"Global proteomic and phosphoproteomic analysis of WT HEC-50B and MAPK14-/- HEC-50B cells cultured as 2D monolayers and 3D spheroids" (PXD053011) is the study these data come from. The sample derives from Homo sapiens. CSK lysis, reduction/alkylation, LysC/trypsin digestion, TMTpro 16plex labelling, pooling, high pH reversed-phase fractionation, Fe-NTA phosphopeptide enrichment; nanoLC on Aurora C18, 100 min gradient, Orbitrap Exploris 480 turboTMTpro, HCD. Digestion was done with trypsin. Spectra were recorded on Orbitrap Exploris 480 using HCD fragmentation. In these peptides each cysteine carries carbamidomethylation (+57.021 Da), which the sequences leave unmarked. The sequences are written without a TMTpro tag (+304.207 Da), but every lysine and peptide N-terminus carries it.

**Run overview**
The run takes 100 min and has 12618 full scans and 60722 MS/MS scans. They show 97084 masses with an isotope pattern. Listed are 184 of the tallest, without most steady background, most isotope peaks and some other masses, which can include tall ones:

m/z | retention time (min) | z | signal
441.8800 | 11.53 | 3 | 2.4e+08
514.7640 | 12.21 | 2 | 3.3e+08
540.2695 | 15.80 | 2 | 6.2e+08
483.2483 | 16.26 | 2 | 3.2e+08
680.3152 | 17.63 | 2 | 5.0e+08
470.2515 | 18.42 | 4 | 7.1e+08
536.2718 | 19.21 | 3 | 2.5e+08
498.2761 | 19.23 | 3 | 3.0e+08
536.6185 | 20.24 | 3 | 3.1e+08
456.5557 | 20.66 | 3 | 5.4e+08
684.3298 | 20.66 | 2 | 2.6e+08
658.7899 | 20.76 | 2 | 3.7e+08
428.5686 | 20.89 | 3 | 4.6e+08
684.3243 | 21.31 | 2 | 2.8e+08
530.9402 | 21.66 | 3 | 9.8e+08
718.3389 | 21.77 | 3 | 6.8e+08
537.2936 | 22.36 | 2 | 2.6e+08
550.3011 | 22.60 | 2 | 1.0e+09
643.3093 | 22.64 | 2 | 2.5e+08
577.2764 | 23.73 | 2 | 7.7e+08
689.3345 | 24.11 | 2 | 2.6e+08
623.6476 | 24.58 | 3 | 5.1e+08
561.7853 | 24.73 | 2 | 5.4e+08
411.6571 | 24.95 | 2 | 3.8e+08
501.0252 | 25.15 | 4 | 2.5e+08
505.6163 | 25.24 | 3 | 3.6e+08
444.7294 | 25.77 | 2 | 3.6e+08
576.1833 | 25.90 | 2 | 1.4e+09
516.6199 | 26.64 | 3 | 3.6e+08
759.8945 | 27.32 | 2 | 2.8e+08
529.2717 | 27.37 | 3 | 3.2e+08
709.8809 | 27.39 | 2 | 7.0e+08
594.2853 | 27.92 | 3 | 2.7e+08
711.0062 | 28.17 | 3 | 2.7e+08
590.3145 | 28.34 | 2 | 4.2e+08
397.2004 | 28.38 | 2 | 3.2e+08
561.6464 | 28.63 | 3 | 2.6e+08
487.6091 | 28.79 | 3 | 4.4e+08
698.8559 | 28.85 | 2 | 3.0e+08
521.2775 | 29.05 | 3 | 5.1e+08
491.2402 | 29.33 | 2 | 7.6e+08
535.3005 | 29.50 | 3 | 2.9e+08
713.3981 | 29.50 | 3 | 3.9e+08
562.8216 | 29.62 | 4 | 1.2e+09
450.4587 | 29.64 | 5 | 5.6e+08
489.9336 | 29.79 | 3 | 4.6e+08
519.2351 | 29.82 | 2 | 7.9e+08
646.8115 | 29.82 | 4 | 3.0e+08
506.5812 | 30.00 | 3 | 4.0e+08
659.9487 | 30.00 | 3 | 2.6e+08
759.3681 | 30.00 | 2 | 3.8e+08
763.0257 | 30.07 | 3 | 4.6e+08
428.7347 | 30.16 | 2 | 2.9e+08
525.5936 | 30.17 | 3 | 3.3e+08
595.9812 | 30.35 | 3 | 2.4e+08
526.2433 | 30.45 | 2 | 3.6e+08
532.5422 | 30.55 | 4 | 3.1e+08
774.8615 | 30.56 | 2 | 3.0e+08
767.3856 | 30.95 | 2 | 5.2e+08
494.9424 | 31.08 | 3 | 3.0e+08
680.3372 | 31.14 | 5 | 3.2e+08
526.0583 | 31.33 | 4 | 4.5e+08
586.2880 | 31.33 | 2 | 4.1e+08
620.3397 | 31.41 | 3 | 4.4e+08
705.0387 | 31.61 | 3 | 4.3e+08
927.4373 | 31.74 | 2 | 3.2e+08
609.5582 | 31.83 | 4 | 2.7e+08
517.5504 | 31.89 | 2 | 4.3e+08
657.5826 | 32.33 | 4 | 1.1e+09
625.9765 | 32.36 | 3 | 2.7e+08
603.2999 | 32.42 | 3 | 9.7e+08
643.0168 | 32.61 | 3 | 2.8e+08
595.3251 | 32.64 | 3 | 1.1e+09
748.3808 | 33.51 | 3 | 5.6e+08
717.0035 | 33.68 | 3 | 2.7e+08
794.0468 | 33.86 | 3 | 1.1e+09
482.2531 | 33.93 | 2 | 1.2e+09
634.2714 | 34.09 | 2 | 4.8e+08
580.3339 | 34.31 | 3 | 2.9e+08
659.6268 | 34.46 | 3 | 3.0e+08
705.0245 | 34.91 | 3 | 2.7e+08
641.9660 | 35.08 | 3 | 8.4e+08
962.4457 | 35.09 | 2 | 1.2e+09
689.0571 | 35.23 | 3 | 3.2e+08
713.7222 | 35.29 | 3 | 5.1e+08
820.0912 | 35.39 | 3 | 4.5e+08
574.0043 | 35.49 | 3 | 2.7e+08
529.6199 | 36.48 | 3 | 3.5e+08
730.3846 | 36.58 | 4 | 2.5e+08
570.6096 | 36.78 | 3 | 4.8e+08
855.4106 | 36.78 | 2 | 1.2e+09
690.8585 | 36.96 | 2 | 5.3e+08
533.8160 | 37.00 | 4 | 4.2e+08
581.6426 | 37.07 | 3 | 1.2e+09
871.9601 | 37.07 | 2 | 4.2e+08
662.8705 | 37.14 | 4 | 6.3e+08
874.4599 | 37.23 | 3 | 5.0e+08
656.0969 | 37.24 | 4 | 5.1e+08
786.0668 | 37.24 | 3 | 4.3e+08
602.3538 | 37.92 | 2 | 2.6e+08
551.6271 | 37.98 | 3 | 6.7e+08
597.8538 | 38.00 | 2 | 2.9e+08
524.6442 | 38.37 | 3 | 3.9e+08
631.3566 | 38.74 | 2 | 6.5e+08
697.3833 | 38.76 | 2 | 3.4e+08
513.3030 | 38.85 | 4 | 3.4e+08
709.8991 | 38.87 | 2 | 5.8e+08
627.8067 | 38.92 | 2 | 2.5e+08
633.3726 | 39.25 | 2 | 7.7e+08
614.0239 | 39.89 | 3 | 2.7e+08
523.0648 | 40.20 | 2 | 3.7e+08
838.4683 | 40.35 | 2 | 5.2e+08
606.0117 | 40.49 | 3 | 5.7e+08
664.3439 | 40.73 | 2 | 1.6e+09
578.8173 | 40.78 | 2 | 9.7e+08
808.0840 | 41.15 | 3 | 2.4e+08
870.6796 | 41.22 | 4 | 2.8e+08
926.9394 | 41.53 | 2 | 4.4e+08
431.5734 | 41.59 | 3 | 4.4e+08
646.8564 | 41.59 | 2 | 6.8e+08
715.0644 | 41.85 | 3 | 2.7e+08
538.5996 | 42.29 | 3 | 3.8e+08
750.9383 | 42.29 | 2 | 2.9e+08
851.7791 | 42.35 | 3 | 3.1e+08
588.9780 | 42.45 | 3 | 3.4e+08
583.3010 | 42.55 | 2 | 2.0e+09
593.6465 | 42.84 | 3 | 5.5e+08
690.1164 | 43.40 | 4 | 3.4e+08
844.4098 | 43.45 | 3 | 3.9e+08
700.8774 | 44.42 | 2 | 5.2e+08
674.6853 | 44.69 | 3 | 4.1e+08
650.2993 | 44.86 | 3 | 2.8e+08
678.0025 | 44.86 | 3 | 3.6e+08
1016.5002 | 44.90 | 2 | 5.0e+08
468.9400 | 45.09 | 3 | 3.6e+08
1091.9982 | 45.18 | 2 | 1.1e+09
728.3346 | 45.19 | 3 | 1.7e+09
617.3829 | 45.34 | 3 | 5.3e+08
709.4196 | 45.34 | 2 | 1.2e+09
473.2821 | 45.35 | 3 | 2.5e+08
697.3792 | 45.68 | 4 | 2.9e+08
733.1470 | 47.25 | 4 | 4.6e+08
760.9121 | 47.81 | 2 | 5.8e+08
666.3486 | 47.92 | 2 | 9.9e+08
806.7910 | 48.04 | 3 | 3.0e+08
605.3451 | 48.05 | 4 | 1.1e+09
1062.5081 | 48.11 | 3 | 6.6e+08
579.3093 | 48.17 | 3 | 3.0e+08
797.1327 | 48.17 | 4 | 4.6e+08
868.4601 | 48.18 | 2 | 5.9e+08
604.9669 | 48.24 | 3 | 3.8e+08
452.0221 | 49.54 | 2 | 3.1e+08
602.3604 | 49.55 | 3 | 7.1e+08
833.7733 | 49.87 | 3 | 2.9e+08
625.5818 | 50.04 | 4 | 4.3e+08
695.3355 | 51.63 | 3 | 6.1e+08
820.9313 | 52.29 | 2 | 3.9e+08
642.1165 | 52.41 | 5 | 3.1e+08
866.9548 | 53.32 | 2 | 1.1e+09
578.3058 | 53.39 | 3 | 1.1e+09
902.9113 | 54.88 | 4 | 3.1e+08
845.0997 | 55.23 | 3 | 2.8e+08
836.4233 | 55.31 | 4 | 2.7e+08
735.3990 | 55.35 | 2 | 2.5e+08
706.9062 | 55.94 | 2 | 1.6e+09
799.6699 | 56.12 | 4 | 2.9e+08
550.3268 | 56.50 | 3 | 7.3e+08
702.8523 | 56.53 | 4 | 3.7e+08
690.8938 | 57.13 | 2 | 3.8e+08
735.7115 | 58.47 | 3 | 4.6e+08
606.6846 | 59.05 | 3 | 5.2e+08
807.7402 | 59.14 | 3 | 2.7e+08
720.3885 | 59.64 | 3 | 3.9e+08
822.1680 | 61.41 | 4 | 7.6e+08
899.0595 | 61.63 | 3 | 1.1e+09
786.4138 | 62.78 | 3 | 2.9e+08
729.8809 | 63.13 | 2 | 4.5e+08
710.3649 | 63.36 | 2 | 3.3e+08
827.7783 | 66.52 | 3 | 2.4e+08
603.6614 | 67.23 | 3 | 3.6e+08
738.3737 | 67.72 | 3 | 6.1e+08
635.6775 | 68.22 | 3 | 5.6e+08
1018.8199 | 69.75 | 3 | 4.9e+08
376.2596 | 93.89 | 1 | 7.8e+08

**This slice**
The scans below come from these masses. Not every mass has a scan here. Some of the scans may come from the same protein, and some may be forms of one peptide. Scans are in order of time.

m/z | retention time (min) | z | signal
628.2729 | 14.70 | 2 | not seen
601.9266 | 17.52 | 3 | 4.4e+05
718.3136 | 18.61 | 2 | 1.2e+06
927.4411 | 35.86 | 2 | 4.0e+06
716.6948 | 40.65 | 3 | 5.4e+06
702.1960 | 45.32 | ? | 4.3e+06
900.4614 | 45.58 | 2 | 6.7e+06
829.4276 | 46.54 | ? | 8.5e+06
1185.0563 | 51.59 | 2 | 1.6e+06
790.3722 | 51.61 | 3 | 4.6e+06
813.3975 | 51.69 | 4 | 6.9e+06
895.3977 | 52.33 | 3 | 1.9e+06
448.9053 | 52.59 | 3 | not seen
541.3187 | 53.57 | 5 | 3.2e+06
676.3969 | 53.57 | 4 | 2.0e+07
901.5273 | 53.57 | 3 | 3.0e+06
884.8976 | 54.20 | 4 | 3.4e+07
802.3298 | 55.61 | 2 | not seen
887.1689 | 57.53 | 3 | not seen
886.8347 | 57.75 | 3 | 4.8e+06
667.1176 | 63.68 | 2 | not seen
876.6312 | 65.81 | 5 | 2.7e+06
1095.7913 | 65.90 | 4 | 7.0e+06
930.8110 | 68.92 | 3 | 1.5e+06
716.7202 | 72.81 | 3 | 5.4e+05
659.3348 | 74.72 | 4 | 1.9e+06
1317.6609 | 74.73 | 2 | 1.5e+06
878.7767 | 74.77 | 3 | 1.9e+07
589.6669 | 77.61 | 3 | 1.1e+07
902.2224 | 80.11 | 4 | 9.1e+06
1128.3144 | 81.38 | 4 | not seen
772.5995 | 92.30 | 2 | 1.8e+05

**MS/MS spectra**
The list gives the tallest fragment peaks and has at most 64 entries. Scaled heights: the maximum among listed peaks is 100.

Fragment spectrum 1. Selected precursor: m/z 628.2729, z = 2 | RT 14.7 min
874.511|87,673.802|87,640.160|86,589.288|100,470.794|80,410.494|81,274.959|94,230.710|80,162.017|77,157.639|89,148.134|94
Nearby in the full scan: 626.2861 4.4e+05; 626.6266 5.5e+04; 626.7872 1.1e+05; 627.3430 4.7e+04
Fragment annotation: no assignments
Candidate sequences: no confident match

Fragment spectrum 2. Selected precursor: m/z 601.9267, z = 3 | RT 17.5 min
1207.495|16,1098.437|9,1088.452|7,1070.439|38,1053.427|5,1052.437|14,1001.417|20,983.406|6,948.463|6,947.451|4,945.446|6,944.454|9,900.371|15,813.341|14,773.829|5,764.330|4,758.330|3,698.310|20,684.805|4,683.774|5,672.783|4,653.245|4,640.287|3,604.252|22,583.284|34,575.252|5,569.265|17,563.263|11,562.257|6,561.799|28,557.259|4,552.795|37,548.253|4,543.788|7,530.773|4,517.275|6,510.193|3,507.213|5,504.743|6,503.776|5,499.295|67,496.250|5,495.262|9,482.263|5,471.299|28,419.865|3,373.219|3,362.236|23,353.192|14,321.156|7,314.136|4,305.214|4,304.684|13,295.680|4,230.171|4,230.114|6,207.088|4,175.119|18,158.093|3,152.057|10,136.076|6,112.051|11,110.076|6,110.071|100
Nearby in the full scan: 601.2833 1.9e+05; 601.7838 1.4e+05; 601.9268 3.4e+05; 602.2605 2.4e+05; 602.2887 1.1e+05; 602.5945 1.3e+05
Fragment annotation: 175.119 -> y1 | 496.250 -> y4 | 583.284 -> y5 | 698.310 -> y6 | 813.341 -> y7 | 900.371 -> y8 | 1001.417 -> y9 | 653.245 -> y11++ | 362.236 -> b1 | 499.295 -> b2 | 158.093 -> y1-NH3 | 321.156 -> y2-NH3 | 983.406 -> y9-H2O | 1070.439 -> y10-H3PO4 | 1207.495 -> y11-H3PO4 | 604.252 -> y11-H3PO4++ | 672.783 -> y12-H3PO4++ | 353.192 -> b4-H3PO4++ | 1088.452 -> b7-H2O | 504.743 -> b7-H3PO4++ | 562.257 -> b8-H3PO4++ | 684.805 -> b11-H3PO4++ | 471.299 -> a2 | 569.265 -> precursor-H3PO4+++ | 110.071 -> imm. H | 136.076 -> imm. Y | 305.214 -> tag ion
Candidate sequences:
- GHHS[+79.9663]TSDDSSAYR (98%)
Source protein: 2-oxoisovalerate dehydrogenase subunit alpha, mitochondrial (BCKDHA, P12694)

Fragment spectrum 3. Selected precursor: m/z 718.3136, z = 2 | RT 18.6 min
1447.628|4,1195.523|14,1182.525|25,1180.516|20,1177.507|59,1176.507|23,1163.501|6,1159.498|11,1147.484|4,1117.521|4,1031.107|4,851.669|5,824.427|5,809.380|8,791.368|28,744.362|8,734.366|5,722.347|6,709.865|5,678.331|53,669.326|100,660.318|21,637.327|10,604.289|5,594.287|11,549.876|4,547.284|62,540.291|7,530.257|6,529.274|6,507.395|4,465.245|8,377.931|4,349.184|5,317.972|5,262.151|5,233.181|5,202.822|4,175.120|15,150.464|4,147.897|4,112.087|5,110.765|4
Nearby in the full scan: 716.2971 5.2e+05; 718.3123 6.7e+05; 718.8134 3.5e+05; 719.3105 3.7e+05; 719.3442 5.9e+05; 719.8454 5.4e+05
Fragment annotation: 175.120 -> y1 | 262.151 -> y2 | 349.184 -> y3 | 547.284 -> y5 | 465.245 -> b1 | 594.287 -> b2 | 722.347 -> b3 | 529.274 -> y5-H2O | 530.257 -> y5-NH3 | 744.362 -> y7-H3PO4 | 791.368 -> b4-H3PO4 | 669.326 -> precursor-H3PO4++ | 112.087 -> imm. R-NH3
Candidate sequences:
- CEQS[+79.9663]PTSSR (99%)
Source protein: Cadherin EGF LAG seven-pass G-type receptor 1 (CELSR1, Q9NYQ6)

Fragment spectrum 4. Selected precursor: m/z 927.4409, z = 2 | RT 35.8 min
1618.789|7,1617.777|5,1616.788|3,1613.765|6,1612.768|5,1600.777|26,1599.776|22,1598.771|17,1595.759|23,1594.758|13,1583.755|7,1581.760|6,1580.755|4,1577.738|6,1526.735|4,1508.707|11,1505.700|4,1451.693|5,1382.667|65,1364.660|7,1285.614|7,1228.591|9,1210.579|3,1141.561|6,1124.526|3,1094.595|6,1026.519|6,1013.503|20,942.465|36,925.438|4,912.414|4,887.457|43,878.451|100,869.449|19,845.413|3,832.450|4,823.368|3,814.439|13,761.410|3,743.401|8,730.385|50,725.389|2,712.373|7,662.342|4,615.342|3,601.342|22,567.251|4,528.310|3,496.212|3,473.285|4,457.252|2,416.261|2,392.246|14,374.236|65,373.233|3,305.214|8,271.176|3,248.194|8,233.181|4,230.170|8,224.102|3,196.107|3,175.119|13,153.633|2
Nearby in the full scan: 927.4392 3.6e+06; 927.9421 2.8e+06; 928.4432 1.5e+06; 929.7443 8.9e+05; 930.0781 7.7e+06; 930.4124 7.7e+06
Fragment annotation: 175.119 -> y1 | 416.261 -> y4 | 473.285 -> y5 | 601.342 -> y7 | 730.385 -> y8 | 845.413 -> y9 | 942.465 -> y10 | 1013.503 -> y11 | 1141.561 -> y12 | 1228.591 -> y13 | 1285.614 -> y14 | 1382.667 -> y15 | 912.414 -> b6 | 271.176 -> y2-NH3 | 712.373 -> y8-H2O | 925.438 -> y10-NH3 | 1124.526 -> y12-NH3 | 1210.579 -> y13-H2O | 1364.660 -> y15-H2O | 528.310 -> b3-H3PO4 | 615.342 -> b4-H3PO4 | 743.401 -> b5-H3PO4 | 823.368 -> b5-H2O | 814.439 -> b6-H3PO4 | 1026.519 -> b8-H3PO4 | 878.451 -> precursor-H3PO4++ | 305.214 -> tag ion
Candidate sequences:
- S[+79.9663]PGSQAPDEGAGGALR (99%)
Source protein: Zinc finger protein GLI4 (GLI4, P10075)

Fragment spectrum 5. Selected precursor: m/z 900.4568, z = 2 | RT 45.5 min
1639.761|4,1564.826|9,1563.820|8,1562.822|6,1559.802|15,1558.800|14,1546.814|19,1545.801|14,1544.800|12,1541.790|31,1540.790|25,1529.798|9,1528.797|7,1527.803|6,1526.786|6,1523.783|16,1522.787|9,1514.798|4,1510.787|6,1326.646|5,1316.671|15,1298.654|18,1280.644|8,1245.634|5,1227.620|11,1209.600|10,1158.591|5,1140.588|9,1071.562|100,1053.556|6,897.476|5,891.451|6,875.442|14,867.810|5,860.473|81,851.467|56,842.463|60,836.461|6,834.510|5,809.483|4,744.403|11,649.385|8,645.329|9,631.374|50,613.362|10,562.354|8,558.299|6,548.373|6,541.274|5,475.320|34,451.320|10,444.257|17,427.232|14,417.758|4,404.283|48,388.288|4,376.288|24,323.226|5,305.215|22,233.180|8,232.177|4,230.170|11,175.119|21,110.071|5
Fragment annotation: 175.119 -> y1 | 444.257 -> y4 | 558.299 -> y5 | 645.329 -> y6 | 744.403 -> y7 | 875.442 -> y8 | 1071.562 -> y10 | 404.283 -> b1 | 475.320 -> b2 | 562.354 -> b3 | 427.232 -> y4-NH3 | 541.274 -> y5-NH3 | 1053.556 -> y10-H2O | 1140.588 -> y11-H3PO4 | 1227.620 -> y12-H3PO4 | 1298.654 -> y13-H3PO4 | 631.374 -> b4-H3PO4 | 1527.803 -> b13-H3PO4 | 376.288 -> a1 | 851.467 -> precursor-H3PO4++ | 891.451 -> precursor-H2O++ | 305.215 -> tag ion | 1528.797 -> b13-H3PO4 isotope | 1529.798 -> b13-H3PO4 2nd isotope
Candidate sequences:
- VASS[+79.9663]PVMVSNPATR (98%)
Source protein: Host cell factor 1 (HCFC1, P51610)

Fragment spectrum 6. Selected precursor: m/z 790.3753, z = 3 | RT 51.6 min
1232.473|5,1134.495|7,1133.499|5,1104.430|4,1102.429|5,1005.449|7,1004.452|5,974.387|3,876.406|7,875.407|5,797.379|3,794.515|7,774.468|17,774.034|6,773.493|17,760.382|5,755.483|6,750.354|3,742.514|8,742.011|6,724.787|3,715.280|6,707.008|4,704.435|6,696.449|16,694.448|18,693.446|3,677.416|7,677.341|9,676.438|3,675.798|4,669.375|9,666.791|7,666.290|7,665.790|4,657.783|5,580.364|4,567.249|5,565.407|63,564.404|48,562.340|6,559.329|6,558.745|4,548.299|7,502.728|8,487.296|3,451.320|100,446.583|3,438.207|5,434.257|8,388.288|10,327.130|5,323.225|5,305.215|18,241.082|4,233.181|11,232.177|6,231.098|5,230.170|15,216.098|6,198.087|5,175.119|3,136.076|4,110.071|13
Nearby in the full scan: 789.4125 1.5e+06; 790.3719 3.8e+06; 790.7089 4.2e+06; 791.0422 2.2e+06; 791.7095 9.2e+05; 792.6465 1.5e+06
Fragment annotation: 451.320 -> y1 | 564.404 -> y2 | 794.515 -> y4 | 434.257 -> b1 | 548.299 -> b2 | 677.341 -> b3 | 1102.429 -> b6 | 760.382 -> b4-H3PO4 | 875.407 -> b5-H3PO4 | 1004.452 -> b6-H3PO4 | 1133.499 -> b7-H3PO4 | 305.215 -> tag ion
Candidate sequences:
- ENET[+79.9663]DEENTEVMIK (99%)
Source protein: Regulator of nonsense transcripts 2 (UPF2, Q9HAU5)

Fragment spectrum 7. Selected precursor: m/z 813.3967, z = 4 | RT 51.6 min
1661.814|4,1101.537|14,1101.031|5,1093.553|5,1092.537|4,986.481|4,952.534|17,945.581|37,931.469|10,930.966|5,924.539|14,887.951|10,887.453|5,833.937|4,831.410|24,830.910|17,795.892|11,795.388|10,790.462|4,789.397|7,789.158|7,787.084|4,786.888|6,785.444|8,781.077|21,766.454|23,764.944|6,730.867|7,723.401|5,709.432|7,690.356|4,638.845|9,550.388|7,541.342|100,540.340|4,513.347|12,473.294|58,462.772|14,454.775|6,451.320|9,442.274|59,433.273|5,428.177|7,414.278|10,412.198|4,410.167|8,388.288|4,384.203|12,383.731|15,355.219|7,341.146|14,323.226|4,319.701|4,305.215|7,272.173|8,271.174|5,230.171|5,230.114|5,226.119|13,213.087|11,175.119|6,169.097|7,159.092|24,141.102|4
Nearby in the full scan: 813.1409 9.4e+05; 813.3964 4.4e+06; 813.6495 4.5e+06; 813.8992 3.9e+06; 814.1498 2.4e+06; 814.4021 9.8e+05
Fragment annotation: 175.119 -> y1 | 272.173 -> y2 | 945.581 -> y6 | 473.294 -> y6++ | 638.845 -> y9++ | 442.274 -> b1 | 541.342 -> b2 | 271.174 -> b2++ | 319.701 -> b3++ | 709.432 -> b4 | 355.219 -> b4++ | 766.454 -> b5 | 383.731 -> b5++ | 952.534 -> b6 | 690.356 -> b10++ | 730.867 -> y11-H3PO4++ | 795.388 -> y12-H3PO4++ | 830.910 -> y13-H3PO4++ | 887.453 -> y14-H3PO4++ | 930.966 -> y15-H3PO4++ | 1101.031 -> y18-H3PO4++ | 414.278 -> a1 | 513.347 -> a2 | 924.539 -> a6 | 141.102 -> internal PA-CO | 169.097 -> internal PA | 213.087 -> internal PD | 226.119 -> internal PAG | 341.146 -> internal PDQ | 412.198 -> internal PAGW | 428.177 -> internal PDQS | 159.092 -> imm. W | 305.215 -> tag ion | 795.892 -> y12-H3PO4++ isotope | 831.410 -> y13-H3PO4++ isotope | 887.951 -> y14-H3PO4++ isotope | 931.469 -> y15-H3PO4++ isotope
Candidate sequences:
- HVPAGWPDQSLAES[+79.9663]DSEDPSGKPR (95%)
Source protein: Cadherin EGF LAG seven-pass G-type receptor 1 (CELSR1, Q9NYQ6)

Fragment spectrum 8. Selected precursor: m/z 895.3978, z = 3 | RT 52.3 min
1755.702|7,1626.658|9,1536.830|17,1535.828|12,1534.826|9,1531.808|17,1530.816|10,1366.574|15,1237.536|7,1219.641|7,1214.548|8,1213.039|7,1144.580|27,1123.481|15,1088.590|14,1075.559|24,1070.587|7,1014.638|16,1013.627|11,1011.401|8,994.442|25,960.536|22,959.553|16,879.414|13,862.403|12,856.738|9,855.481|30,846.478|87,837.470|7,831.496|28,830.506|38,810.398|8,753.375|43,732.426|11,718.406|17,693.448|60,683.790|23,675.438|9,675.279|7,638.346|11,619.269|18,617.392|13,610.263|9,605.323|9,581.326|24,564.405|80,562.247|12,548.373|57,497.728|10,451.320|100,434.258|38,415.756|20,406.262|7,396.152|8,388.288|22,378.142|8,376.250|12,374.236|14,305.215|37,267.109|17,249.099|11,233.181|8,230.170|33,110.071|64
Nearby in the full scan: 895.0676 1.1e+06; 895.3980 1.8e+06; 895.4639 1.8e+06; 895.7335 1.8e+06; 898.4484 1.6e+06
Fragment annotation: 451.320 -> y1 | 564.405 -> y2 | 693.448 -> y3 | 830.506 -> y4 | 415.756 -> y4++ | 959.553 -> y5 | 1088.590 -> y6 | 1219.641 -> y7 | 434.258 -> b1 | 581.326 -> b2 | 638.346 -> b3 | 753.375 -> b4 | 810.398 -> b5 | 675.438 -> y3-H2O | 1070.587 -> y6-H2O | 879.414 -> b6-H3PO4 | 994.442 -> b7-H3PO4 | 1123.481 -> b8-H3PO4 | 1237.536 -> b9-H3PO4 | 1366.574 -> b10-H3PO4 | 1626.658 -> b12-H3PO4 | 1755.702 -> b13-H3PO4 | 1011.401 -> b15-H3PO4++ | 406.262 -> a1 | 862.403 -> precursor-H3PO4+++ | 249.099 -> internal EH-H2O | 267.109 -> internal EH | 378.142 -> internal EEH-H2O | 396.152 -> internal EEH | 110.071 -> imm. H | 305.215 -> tag ion
Candidate sequences:
- EFGDGS[+79.9663]DENEMEEHELK with an M+1 precursor (99%)
Source protein: DnaJ homolog subfamily C member 21 (DNAJC21, Q5F1R6)

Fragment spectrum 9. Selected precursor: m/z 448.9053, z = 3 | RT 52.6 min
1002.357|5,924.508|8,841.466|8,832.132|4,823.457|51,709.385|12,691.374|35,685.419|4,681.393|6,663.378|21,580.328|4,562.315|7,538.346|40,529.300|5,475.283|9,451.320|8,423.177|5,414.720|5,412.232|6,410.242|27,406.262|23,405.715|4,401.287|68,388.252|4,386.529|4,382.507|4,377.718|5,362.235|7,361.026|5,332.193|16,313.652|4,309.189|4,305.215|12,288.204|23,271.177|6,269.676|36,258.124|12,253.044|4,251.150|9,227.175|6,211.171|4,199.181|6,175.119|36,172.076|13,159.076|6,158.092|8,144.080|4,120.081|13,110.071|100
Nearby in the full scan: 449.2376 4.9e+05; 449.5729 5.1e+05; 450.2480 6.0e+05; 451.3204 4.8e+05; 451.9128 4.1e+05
Fragment annotation: 175.119 -> y1 | 288.204 -> y2 | 401.287 -> y3 | 538.346 -> y4 | 269.676 -> y4++ | 685.419 -> y5 | 406.262 -> b1 | 158.092 -> y1-NH3 | 271.177 -> y2-NH3 | 377.718 -> y6-H3PO4++ | 841.466 -> y7-H3PO4 | 475.283 -> b2-H2O | 562.315 -> b3-H3PO4 | 709.385 -> b4-H3PO4 | 199.181 -> internal LL-CO | 227.175 -> internal LL | 251.150 -> internal HL | 110.071 -> imm. H | 120.081 -> imm. F | 305.215 -> tag ion
Candidate sequences:
- TSS[+79.9663]FHLLR (60%)
- TS[+79.9663]SFHLLR (35%)
Source protein: Proline-rich protein 12 (PRR12, Q9ULL5)

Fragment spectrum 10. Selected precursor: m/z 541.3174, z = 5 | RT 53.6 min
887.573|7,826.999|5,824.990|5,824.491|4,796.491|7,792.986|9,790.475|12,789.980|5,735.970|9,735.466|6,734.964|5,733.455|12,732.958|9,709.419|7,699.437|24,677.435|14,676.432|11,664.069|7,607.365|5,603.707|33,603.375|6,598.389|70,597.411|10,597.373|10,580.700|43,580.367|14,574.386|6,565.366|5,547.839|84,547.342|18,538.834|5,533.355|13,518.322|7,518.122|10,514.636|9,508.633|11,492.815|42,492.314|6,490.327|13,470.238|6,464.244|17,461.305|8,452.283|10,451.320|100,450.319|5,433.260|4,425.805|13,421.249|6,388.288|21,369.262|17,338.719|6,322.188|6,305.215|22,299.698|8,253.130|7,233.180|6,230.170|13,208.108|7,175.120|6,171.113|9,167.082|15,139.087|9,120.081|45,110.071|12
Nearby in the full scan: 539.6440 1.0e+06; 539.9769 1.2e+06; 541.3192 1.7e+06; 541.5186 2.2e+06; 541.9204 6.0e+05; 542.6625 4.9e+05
Fragment annotation: 451.320 -> y1 | 598.389 -> y2 | 299.698 -> y2++ | 699.437 -> y3 | 796.491 -> y4 | 369.262 -> b1++ | 425.805 -> b2++ | 490.327 -> b3++ | 547.839 -> b4++ | 597.373 -> b5++ | 580.700 -> b7+++ | 433.260 -> y5-H3PO4++ | 538.834 -> b4-H2O++ | 120.081 -> imm. F | 305.215 -> tag ion
Candidate sequences:
- KLEDVKNS[+79.9663]PTFK (99%)
Source protein: Tumor protein D52 (TPD52, P55327)

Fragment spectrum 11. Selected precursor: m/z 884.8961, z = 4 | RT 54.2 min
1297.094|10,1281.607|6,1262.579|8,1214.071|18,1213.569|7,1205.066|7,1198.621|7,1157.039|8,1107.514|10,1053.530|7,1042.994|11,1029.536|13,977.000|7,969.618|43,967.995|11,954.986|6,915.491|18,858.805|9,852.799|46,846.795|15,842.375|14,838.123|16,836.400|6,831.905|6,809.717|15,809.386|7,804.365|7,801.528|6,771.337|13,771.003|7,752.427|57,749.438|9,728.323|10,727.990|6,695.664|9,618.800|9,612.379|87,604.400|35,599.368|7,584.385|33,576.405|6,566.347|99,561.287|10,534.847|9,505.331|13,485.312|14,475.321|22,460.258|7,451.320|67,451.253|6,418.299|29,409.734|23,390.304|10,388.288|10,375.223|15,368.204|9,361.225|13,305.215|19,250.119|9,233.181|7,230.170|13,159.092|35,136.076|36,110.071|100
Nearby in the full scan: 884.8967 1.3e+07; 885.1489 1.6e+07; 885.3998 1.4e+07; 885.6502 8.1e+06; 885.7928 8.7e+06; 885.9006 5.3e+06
Fragment annotation: 451.320 -> y1 | 566.347 -> y2 | 752.427 -> y3 | 915.491 -> y4 | 1029.536 -> y5 | 418.299 -> b1 | 475.321 -> b2 | 612.379 -> b3 | 749.438 -> b4 | 375.223 -> b4++ | 368.204 -> y3-NH3++ | 409.734 -> b5-H3PO4++ | 460.258 -> b6-H3PO4++ | 561.287 -> b8-H3PO4++ | 618.800 -> b9-H3PO4++ | 390.304 -> a1 | 584.385 -> a3 | 110.071 -> imm. H | 136.076 -> imm. Y | 159.092 -> imm. W | 305.215 -> tag ion
Candidate sequences:
- IGHHS[+79.9663]TSDDSSAYRS[+79.9663]VDEVNYWDK (25%)
- IGHHS[+79.9663]TSDDSS[+79.9663]AYRSVDEVNYWDK (25%)
- IGHHS[+79.9663]TSDDS[+79.9663]SAYRSVDEVNYWDK (25%)
- IGHHS[+79.9663]TSDDSSAY[+79.9663]RSVDEVNYWDK (10%)
Source protein: 2-oxoisovalerate dehydrogenase subunit alpha, mitochondrial (BCKDHA, P12694)

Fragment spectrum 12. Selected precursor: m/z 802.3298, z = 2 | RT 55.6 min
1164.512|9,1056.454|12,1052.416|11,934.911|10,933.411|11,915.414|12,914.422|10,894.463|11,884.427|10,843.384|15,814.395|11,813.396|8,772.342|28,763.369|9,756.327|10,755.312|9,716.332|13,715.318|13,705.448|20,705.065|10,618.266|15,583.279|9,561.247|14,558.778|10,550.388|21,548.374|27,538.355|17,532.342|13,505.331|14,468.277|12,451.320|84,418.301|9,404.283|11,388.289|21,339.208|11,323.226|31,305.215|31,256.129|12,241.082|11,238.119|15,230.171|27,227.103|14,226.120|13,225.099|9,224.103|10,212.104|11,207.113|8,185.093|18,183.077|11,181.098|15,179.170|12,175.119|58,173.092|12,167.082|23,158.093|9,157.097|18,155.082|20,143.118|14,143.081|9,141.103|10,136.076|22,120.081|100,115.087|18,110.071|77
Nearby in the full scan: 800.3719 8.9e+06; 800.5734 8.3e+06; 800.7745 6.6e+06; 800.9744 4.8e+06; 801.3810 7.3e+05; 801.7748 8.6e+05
Fragment annotation: no assignments
Candidate sequences: unknown

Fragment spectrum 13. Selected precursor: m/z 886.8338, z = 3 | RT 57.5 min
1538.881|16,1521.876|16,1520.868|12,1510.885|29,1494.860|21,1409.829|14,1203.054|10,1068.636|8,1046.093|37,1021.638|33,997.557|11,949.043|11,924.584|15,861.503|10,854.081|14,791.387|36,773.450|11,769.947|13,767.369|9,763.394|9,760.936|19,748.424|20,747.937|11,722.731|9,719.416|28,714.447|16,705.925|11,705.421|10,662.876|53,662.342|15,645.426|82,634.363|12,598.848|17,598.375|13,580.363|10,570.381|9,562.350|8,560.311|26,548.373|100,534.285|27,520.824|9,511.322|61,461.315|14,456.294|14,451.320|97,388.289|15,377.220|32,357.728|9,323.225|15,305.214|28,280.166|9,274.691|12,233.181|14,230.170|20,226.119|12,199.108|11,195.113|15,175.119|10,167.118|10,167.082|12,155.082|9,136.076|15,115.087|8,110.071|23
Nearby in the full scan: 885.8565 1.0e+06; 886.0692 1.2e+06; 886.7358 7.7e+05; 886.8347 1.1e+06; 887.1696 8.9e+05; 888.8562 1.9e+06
Fragment annotation: 451.320 -> y1 | 548.373 -> y2 | 274.691 -> y2++ | 645.426 -> y3 | 560.311 -> y7++ | 461.315 -> b1 | 598.375 -> b2 | 1068.636 -> b6 | 598.848 -> b7++ | 634.363 -> b8++ | 662.876 -> b9++ | 719.416 -> b10++ | 1538.881 -> b11 | 769.947 -> b11++ | 714.447 -> y4-H3PO4 | 357.728 -> y4-H3PO4++ | 924.584 -> y6-H3PO4 | 1021.638 -> y7-H3PO4 | 511.322 -> y7-H3PO4++ | 580.363 -> b2-H2O | 1520.868 -> b11-H2O | 760.936 -> b11-H2O++ | 570.381 -> a2 | 1510.885 -> a11 | 167.118 -> internal PP-CO | 195.113 -> internal PP | 199.108 -> internal TP | 110.071 -> imm. H | 136.076 -> imm. Y | 305.214 -> tag ion | 1521.876 -> b11-H2O isotope
Candidate sequences:
- RHPPLYQAGLTPPLS[+79.9663]PPK with an M+1 precursor (99%)
Source protein: Proline-rich protein 12 (PRR12, Q9ULL5)

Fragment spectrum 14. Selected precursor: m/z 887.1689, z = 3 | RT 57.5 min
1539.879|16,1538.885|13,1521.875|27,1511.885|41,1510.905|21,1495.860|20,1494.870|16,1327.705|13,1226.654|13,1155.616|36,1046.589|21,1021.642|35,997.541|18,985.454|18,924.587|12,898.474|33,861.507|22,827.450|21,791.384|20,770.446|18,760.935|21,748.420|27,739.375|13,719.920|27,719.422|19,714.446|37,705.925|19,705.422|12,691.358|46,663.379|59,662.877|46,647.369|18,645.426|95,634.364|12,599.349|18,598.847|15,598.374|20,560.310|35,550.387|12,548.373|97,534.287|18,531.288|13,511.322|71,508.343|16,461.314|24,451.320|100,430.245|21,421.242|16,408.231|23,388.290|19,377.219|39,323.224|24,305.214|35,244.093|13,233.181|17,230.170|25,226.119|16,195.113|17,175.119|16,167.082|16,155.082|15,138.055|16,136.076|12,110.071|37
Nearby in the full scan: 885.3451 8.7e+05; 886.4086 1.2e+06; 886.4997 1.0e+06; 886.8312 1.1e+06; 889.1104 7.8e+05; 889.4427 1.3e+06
Fragment annotation: 451.320 -> y1 | 548.373 -> y2 | 645.426 -> y3 | 560.310 -> y7++ | 461.314 -> b1 | 598.374 -> b2 | 598.847 -> b7++ | 634.364 -> b8++ | 662.877 -> b9++ | 719.422 -> b10++ | 1538.885 -> b11 | 714.446 -> y4-H3PO4 | 924.587 -> y6-H3PO4 | 1021.642 -> y7-H3PO4 | 511.322 -> y7-H3PO4++ | 760.935 -> b11-H2O++ | 195.113 -> internal PP | 110.071 -> imm. H | 136.076 -> imm. Y | 305.214 -> tag ion | 599.349 -> b7++ isotope | 663.379 -> b9++ isotope | 719.920 -> b10++ isotope | 1539.879 -> b11 isotope
Candidate sequences:
- RHPPLYQAGLTPPLS[+79.9663]PPK with an M+2 precursor (99%)
Source protein: Proline-rich protein 12 (PRR12, Q9ULL5)

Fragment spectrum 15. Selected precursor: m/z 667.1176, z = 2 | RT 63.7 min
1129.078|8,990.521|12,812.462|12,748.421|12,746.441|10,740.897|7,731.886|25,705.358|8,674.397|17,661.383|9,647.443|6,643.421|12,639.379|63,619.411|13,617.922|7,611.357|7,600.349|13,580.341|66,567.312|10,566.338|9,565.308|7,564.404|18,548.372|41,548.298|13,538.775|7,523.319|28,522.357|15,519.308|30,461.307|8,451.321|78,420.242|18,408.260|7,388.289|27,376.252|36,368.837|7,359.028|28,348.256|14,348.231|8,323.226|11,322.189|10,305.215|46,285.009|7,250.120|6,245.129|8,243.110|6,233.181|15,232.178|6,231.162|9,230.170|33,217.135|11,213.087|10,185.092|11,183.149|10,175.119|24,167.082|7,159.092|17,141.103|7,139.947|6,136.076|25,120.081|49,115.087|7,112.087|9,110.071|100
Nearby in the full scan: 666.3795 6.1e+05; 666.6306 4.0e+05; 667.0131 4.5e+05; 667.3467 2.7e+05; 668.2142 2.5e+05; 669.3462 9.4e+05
Fragment annotation: no assignments
Candidate sequences: no peptide assigned

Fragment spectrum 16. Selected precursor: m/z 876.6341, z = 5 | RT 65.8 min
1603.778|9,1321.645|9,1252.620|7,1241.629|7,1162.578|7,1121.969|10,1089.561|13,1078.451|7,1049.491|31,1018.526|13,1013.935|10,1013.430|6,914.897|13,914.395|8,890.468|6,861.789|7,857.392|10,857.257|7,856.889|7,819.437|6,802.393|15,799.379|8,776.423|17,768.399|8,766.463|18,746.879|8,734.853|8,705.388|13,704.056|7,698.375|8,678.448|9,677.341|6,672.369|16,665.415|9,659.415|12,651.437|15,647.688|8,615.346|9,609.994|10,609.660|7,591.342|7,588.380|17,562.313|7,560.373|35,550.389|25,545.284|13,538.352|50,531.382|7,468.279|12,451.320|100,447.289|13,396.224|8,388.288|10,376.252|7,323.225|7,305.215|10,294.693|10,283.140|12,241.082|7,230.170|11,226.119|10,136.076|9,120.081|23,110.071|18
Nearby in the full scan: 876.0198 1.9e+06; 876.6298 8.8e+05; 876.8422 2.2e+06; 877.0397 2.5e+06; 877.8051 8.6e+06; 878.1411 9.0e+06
Fragment annotation: 451.320 -> y1 | 538.352 -> y2 | 651.437 -> y3 | 766.463 -> y4 | 376.252 -> b1 | 591.342 -> b4 | 705.388 -> b6 | 776.423 -> b7 | 890.468 -> b9 | 1018.526 -> b10 | 1089.561 -> b11 | 1252.620 -> b12 | 1321.645 -> b13-H3PO4 | 1603.778 -> b16-H3PO4 | 283.140 -> internal PGQ | 396.224 -> internal PQGL | 120.081 -> imm. F | 136.076 -> imm. Y | 305.215 -> tag ion
Candidate sequences:
- ASGAGGAGGQAYS[+79.9663]PGQPQGLLGPQAYGQGFGGGQAQDLSK (90%)
Source protein: Proline-rich protein 12 (PRR12, Q9ULL5)

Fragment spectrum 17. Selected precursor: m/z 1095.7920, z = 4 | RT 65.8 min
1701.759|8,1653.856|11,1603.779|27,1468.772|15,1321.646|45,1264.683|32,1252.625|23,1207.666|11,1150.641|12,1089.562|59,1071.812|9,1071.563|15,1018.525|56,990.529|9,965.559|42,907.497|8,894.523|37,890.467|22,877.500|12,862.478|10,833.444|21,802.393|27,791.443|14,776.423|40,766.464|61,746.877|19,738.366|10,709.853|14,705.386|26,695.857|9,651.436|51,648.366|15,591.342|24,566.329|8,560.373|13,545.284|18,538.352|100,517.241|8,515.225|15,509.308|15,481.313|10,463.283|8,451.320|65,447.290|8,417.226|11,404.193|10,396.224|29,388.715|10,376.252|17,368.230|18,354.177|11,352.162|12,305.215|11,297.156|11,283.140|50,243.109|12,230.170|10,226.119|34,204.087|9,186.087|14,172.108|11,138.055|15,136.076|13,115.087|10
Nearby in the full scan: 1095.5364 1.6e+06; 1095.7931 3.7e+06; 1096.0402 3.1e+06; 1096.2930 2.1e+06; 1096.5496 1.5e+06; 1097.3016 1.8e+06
Fragment annotation: 451.320 -> y1 | 538.352 -> y2 | 651.436 -> y3 | 766.464 -> y4 | 894.523 -> y5 | 965.559 -> y6 | 1150.641 -> y8 | 1207.666 -> y9 | 1264.683 -> y10 | 1468.772 -> y12 | 1653.856 -> y14 | 376.252 -> b1 | 463.283 -> b2 | 591.342 -> b4 | 648.366 -> b5 | 705.386 -> b6 | 776.423 -> b7 | 833.444 -> b8 | 890.467 -> b9 | 1018.525 -> b10 | 1089.562 -> b11 | 1252.625 -> b12 | 1701.759 -> b16 | 877.500 -> y5-NH3 | 1321.646 -> b13-H3PO4 | 1603.779 -> b16-H3PO4 | 990.529 -> a10 | 186.087 -> internal GQ | 226.119 -> internal QP | 243.109 -> internal GGQ | 283.140 -> internal PGQ | 297.156 -> internal PQA | 354.177 -> internal QPQ | 396.224 -> internal PQGL | 509.308 -> internal PQGLL | 517.241 -> internal PQAYG | 566.329 -> internal PQGLLG | 136.076 -> imm. Y | 305.215 -> tag ion
Candidate sequences:
- ASGAGGAGGQAYS[+79.9663]PGQPQGLLGPQAYGQGFGGGQAQDLSK with an M+1 precursor (98%)
Source protein: Proline-rich protein 12 (PRR12, Q9ULL5)

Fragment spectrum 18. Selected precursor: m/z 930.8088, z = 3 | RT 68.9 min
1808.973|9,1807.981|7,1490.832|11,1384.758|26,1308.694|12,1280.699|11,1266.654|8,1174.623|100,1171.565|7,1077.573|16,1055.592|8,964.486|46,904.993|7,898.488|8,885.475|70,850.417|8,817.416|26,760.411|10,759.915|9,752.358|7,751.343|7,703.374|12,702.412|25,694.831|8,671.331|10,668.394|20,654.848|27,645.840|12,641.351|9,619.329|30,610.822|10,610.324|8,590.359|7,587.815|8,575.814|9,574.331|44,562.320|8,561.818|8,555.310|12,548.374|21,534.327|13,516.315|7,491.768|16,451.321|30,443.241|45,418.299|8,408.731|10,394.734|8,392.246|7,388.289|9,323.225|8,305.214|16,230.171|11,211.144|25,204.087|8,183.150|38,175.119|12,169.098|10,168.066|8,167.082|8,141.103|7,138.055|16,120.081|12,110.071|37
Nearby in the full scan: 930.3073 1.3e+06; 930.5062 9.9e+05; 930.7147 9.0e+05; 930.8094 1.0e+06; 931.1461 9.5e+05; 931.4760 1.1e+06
Fragment annotation: 175.119 -> y1 | 574.331 -> y5 | 817.416 -> y8 | 964.486 -> y9 | 1077.573 -> y10 | 1174.623 -> y11 | 587.815 -> y11++ | 1384.758 -> y13 | 1807.981 -> y18 | 590.359 -> b2 | 408.731 -> b4++ | 752.358 -> b11++ | 885.475 -> b5-H3PO4 | 443.241 -> b5-H3PO4++ | 491.768 -> b6-H3PO4++ | 575.814 -> b8-H3PO4++ | 619.329 -> b9-H3PO4++ | 1308.694 -> b10-H3PO4 | 654.848 -> b10-H3PO4++ | 694.831 -> b10-H2O++ | 703.374 -> b11-H3PO4++ | 759.915 -> b12-H3PO4++ | 141.103 -> internal PA-CO | 169.098 -> internal PA | 183.150 -> internal PI-CO | 211.144 -> internal PI | 120.081 -> imm. F | 305.214 -> tag ion | 760.411 -> b12-H3PO4++ isotope | 1808.973 -> y18 isotope
Candidate sequences:
- REPES[+79.9663]PPASAPIPLFGADTIGQR (99%)
Source protein: Tetratricopeptide repeat protein 28 (TTC28, Q96AY4)

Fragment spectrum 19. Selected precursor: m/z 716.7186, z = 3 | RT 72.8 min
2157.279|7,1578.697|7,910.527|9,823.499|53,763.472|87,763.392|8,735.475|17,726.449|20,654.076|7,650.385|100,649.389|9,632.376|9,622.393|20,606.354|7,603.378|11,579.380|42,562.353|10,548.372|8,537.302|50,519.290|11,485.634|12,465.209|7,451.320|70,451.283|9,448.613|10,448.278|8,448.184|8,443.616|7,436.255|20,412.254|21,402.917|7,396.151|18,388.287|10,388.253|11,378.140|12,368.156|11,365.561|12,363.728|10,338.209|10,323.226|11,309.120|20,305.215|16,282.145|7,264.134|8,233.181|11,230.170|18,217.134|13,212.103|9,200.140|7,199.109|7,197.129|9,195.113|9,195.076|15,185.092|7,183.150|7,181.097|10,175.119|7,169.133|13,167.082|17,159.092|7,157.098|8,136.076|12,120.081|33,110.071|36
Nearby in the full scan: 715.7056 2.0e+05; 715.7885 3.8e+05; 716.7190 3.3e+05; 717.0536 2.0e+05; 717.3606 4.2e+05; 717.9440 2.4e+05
Fragment annotation: 451.320 -> y1 | 579.380 -> y2 | 726.449 -> y3 | 363.728 -> y3++ | 823.499 -> y4 | 412.254 -> y4++ | 910.527 -> y5 | 436.255 -> b1 | 537.302 -> b2 | 650.385 -> b3 | 763.472 -> b4 | 562.353 -> y2-NH3 | 519.290 -> b2-H2O | 632.376 -> b3-H2O | 622.393 -> a3 | 735.475 -> a4 | 157.098 -> internal SP-CO | 167.082 -> internal SP-H2O | 185.092 -> internal SP | 212.103 -> internal PN | 378.140 -> internal IPS[+79.9663] | 120.081 -> imm. F | 305.215 -> tag ion
Candidate sequences:
- MTLIPS[+79.9663]PNSPFQK (95%)
Source protein: Tetratricopeptide repeat protein 28 (TTC28, Q96AY4)

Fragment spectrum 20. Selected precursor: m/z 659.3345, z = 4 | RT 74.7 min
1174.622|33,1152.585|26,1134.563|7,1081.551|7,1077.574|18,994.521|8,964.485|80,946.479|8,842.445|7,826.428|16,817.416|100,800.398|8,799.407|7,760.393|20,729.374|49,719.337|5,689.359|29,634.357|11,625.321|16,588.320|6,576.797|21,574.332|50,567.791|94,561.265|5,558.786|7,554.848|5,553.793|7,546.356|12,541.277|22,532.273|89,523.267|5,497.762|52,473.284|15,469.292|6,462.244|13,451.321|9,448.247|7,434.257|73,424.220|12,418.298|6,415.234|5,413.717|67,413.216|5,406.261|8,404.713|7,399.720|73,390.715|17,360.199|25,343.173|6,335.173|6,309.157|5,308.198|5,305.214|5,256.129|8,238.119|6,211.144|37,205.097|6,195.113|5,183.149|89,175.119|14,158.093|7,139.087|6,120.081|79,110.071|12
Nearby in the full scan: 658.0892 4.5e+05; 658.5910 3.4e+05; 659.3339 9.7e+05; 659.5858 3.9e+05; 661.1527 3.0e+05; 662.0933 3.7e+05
Against scan 18, the neutral mass is about 156.10 Da lighter. Recurring here: scan 18's y1, y5, y8, y9, y10 and y11. Shifted by that mass: that scan's b2 to 434.257 (b1 here).
Fragment annotation: 175.119 -> y1 | 360.199 -> y3 | 473.284 -> y4 | 574.332 -> y5 | 689.359 -> y6 | 760.393 -> y7 | 817.416 -> y8 | 964.485 -> y9 | 1077.574 -> y10 | 1174.622 -> y11 | 434.257 -> b1 | 158.093 -> y1-NH3 | 343.173 -> y3-NH3 | 799.407 -> y8-H2O | 800.398 -> y8-NH3 | 946.479 -> y9-H2O | 729.374 -> b4-H3PO4 | 826.428 -> b5-H3PO4 | 994.521 -> b7-H3PO4 | 1081.551 -> b8-H3PO4 | 1152.585 -> b9-H3PO4 | 406.261 -> a1 | 183.149 -> internal PI-CO | 195.113 -> internal PP | 205.097 -> internal FG | 211.144 -> internal PI | 238.119 -> internal PAS-H2O | 256.129 -> internal PAS | 308.198 -> internal PIP | 415.234 -> internal PLFG | 424.220 -> internal PPASA | 120.081 -> imm. F | 305.214 -> tag ion
Candidate sequences:
- EPES[+79.9663]PPASAPIPLFGADTIGQR (99%)
Source protein: Tetratricopeptide repeat protein 28 (TTC28, Q96AY4)

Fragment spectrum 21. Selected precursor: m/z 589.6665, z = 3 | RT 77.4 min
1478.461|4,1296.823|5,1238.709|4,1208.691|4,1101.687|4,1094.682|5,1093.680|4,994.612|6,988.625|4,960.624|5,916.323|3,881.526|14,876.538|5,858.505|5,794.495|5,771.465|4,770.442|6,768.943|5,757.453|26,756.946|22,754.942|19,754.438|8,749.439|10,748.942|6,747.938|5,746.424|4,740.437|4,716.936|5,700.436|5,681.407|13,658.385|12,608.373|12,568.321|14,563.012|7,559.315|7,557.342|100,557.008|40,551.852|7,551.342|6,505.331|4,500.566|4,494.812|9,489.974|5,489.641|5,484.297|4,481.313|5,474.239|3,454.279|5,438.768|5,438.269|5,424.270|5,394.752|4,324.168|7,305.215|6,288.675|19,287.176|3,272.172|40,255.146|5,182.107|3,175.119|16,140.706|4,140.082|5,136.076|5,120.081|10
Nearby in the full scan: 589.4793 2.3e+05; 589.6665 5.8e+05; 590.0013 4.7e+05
Fragment annotation: 175.119 -> y1 | 272.172 -> y2 | 288.675 -> b2++ | 394.752 -> b4++ | 438.269 -> b5++ | 494.812 -> b6++ | 1101.687 -> b7 | 608.373 -> b8++ | 255.146 -> y2-NH3 | 454.279 -> y4-H3PO4 | 568.321 -> y5-H3PO4 | 681.407 -> y6-H3PO4 | 794.495 -> y7-H3PO4 | 881.526 -> y8-H3PO4 | 994.612 -> y9-H3PO4 | 1093.680 -> y10-H3PO4 | 1208.691 -> y11-H3PO4 | 559.315 -> b2-NH3 | 658.385 -> b3-NH3 | 771.465 -> b4-NH3 | 858.505 -> b5-NH3 | 557.008 -> precursor-H3PO4+++ | 305.215 -> tag ion | 438.768 -> b5++ isotope | 1094.682 -> y10-H3PO4 isotope
Candidate sequences:
- RDVLSLLNLS[+79.9663]PR (99%)
Source protein: Tetratricopeptide repeat protein 28 (TTC28, Q96AY4)

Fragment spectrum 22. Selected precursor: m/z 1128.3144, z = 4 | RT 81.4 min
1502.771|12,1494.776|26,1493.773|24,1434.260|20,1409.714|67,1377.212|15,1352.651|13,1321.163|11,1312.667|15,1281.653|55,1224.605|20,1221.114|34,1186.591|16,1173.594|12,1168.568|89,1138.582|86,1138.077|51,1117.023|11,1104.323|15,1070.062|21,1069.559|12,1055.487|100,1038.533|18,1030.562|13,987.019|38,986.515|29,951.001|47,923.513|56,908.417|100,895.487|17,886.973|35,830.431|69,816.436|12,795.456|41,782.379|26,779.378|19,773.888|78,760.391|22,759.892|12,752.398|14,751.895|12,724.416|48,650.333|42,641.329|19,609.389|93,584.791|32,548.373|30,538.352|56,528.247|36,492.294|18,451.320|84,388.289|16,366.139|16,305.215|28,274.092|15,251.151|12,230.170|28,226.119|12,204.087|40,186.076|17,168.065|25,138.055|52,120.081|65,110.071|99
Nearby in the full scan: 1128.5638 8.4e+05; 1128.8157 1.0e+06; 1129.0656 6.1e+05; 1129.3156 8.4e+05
Fragment annotation: 451.320 -> y1 | 538.352 -> y2 | 609.389 -> y3 | 724.416 -> y4 | 795.456 -> y5 | 923.513 -> y7 | 1038.533 -> y8 | 1224.605 -> y10 | 1493.773 -> y13 | 1138.077 -> y21++ | 650.333 -> b3 | 779.378 -> b4 | 908.417 -> b5 | 1055.487 -> b6 | 1168.568 -> b7 | 1281.653 -> b8 | 1409.714 -> b9 | 773.888 -> b10++ | 830.431 -> b11++ | 886.973 -> b12++ | 951.001 -> b13++ | 986.515 -> b14++ | 1221.114 -> y23-H3PO4++ | 1377.212 -> y26-H3PO4++ | 1069.559 -> b16-H3PO4++ | 251.151 -> internal HL | 492.294 -> internal LIQH | 110.071 -> imm. H | 120.081 -> imm. F | 305.215 -> tag ion | 987.019 -> b14++ isotope | 1070.062 -> b16-H3PO4++ isotope | 1138.582 -> y21++ isotope | 1494.776 -> y13 isotope
Candidate sequences:
- TEDEEFLIQHLLQAPS[+79.9663]PPRTSGADGLVGEDGAADASK (98%)
Source protein: Proline-rich protein 12 (PRR12, Q9ULL5)

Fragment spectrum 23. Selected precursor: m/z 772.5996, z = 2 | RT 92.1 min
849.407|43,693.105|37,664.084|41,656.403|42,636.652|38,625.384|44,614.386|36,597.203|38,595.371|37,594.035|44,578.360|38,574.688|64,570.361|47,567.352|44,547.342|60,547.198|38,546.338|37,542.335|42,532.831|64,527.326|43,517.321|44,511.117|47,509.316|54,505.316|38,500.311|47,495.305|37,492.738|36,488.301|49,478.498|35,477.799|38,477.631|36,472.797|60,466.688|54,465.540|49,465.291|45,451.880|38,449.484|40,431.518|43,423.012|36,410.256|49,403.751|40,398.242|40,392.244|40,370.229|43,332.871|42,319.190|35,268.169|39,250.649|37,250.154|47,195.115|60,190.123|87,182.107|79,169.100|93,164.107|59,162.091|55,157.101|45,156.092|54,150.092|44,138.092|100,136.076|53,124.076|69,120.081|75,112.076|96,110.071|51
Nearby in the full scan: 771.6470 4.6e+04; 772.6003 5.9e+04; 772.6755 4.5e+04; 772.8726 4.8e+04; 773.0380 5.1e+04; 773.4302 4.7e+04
Fragment annotation: no assignments
Candidate sequences: not identified

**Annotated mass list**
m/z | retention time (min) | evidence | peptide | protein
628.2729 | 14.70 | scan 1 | unknown | -
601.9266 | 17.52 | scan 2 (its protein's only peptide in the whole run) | GHHS[+79.9663]TSDDSSAYR | BCKDHA (rests on one peptide)
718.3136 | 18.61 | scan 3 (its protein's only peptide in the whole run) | CEQS[+79.9663]PTSSR | CELSR1 (rests on one peptide)
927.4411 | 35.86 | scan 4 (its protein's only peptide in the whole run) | S[+79.9663]PGSQAPDEGAGGALR | GLI4 (rests on one peptide)
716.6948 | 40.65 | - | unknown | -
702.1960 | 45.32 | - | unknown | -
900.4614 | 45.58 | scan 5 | VASS[+79.9663]PVMVSNPATR | HCFC1
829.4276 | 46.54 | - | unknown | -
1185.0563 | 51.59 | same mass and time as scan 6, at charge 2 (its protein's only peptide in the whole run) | ENET[+79.9663]DEENTEVMIK | UPF2 (rests on one peptide)
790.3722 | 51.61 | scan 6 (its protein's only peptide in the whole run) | ENET[+79.9663]DEENTEVMIK | UPF2 (rests on one peptide)
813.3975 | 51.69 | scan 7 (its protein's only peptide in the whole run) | HVPAGWPDQSLAES[+79.9663]DSEDPSGKPR | CELSR1 (rests on one peptide)
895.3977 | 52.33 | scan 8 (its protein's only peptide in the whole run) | EFGDGS[+79.9663]DENEMEEHELK with an M+1 precursor | DNAJC21 (rests on one peptide)
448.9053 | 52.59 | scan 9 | TSS[+79.9663]FHLLR (site uncertain) | PRR12
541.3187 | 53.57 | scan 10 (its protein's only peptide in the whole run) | KLEDVKNS[+79.9663]PTFK | TPD52 (rests on one peptide)
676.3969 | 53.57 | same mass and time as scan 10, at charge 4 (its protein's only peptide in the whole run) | KLEDVKNS[+79.9663]PTFK | TPD52 (rests on one peptide)
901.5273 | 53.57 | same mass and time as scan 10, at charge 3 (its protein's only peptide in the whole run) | KLEDVKNS[+79.9663]PTFK | TPD52 (rests on one peptide)
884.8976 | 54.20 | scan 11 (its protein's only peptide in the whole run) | IGHHS[+79.9663]TSDDSSAYRS[+79.9663]VDEVNYWDK (site uncertain) | BCKDHA (rests on one peptide)
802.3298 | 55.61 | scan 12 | unknown | -
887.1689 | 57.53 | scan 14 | RHPPLYQAGLTPPLS[+79.9663]PPK with an M+2 precursor | PRR12
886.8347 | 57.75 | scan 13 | RHPPLYQAGLTPPLS[+79.9663]PPK with an M+1 precursor | PRR12
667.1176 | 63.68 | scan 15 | unknown | -
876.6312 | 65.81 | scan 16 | ASGAGGAGGQAYS[+79.9663]PGQPQGLLGPQAYGQGFGGGQAQDLSK | PRR12
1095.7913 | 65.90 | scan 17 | ASGAGGAGGQAYS[+79.9663]PGQPQGLLGPQAYGQGFGGGQAQDLSK with an M+1 precursor | PRR12
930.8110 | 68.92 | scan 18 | REPES[+79.9663]PPASAPIPLFGADTIGQR | TTC28
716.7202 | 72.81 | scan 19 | MTLIPS[+79.9663]PNSPFQK | TTC28
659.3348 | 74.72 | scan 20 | EPES[+79.9663]PPASAPIPLFGADTIGQR | TTC28
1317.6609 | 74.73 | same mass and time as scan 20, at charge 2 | EPES[+79.9663]PPASAPIPLFGADTIGQR | TTC28
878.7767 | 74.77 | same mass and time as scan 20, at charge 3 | EPES[+79.9663]PPASAPIPLFGADTIGQR | TTC28
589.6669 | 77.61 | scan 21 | RDVLSLLNLS[+79.9663]PR | TTC28
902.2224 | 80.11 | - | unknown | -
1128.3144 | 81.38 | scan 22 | TEDEEFLIQHLLQAPS[+79.9663]PPRTSGADGLVGEDGAADASK | PRR12
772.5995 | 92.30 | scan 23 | unknown | -

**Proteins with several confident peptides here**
- Scans 2 and 11: 2 peptides of 2-oxoisovalerate dehydrogenase subunit alpha, mitochondrial (BCKDHA, P12694). These scans cover residues 333-356 of its 445 residues.
- Scans 3 and 7: 2 peptides of Cadherin EGF LAG seven-pass G-type receptor 1 (CELSR1, Q9NYQ6). These scans cover residues 2858-2881 and 2957-2965 of its 3014 residues.
- Scans 9, 13, 14, 16, 17 and 22: 4 peptides of Proline-rich protein 12 (PRR12, Q9ULL5). These scans cover residues 432-471, 636-672, 1075-1082 and 1294-1311 of its 2036 residues.
- Scans 18, 19, 20 and 21: 4 peptides of Tetratricopeptide repeat protein 28 (TTC28, Q96AY4). These scans cover residues 24-46, 2112-2124 and 2389-2400 of its 2481 residues.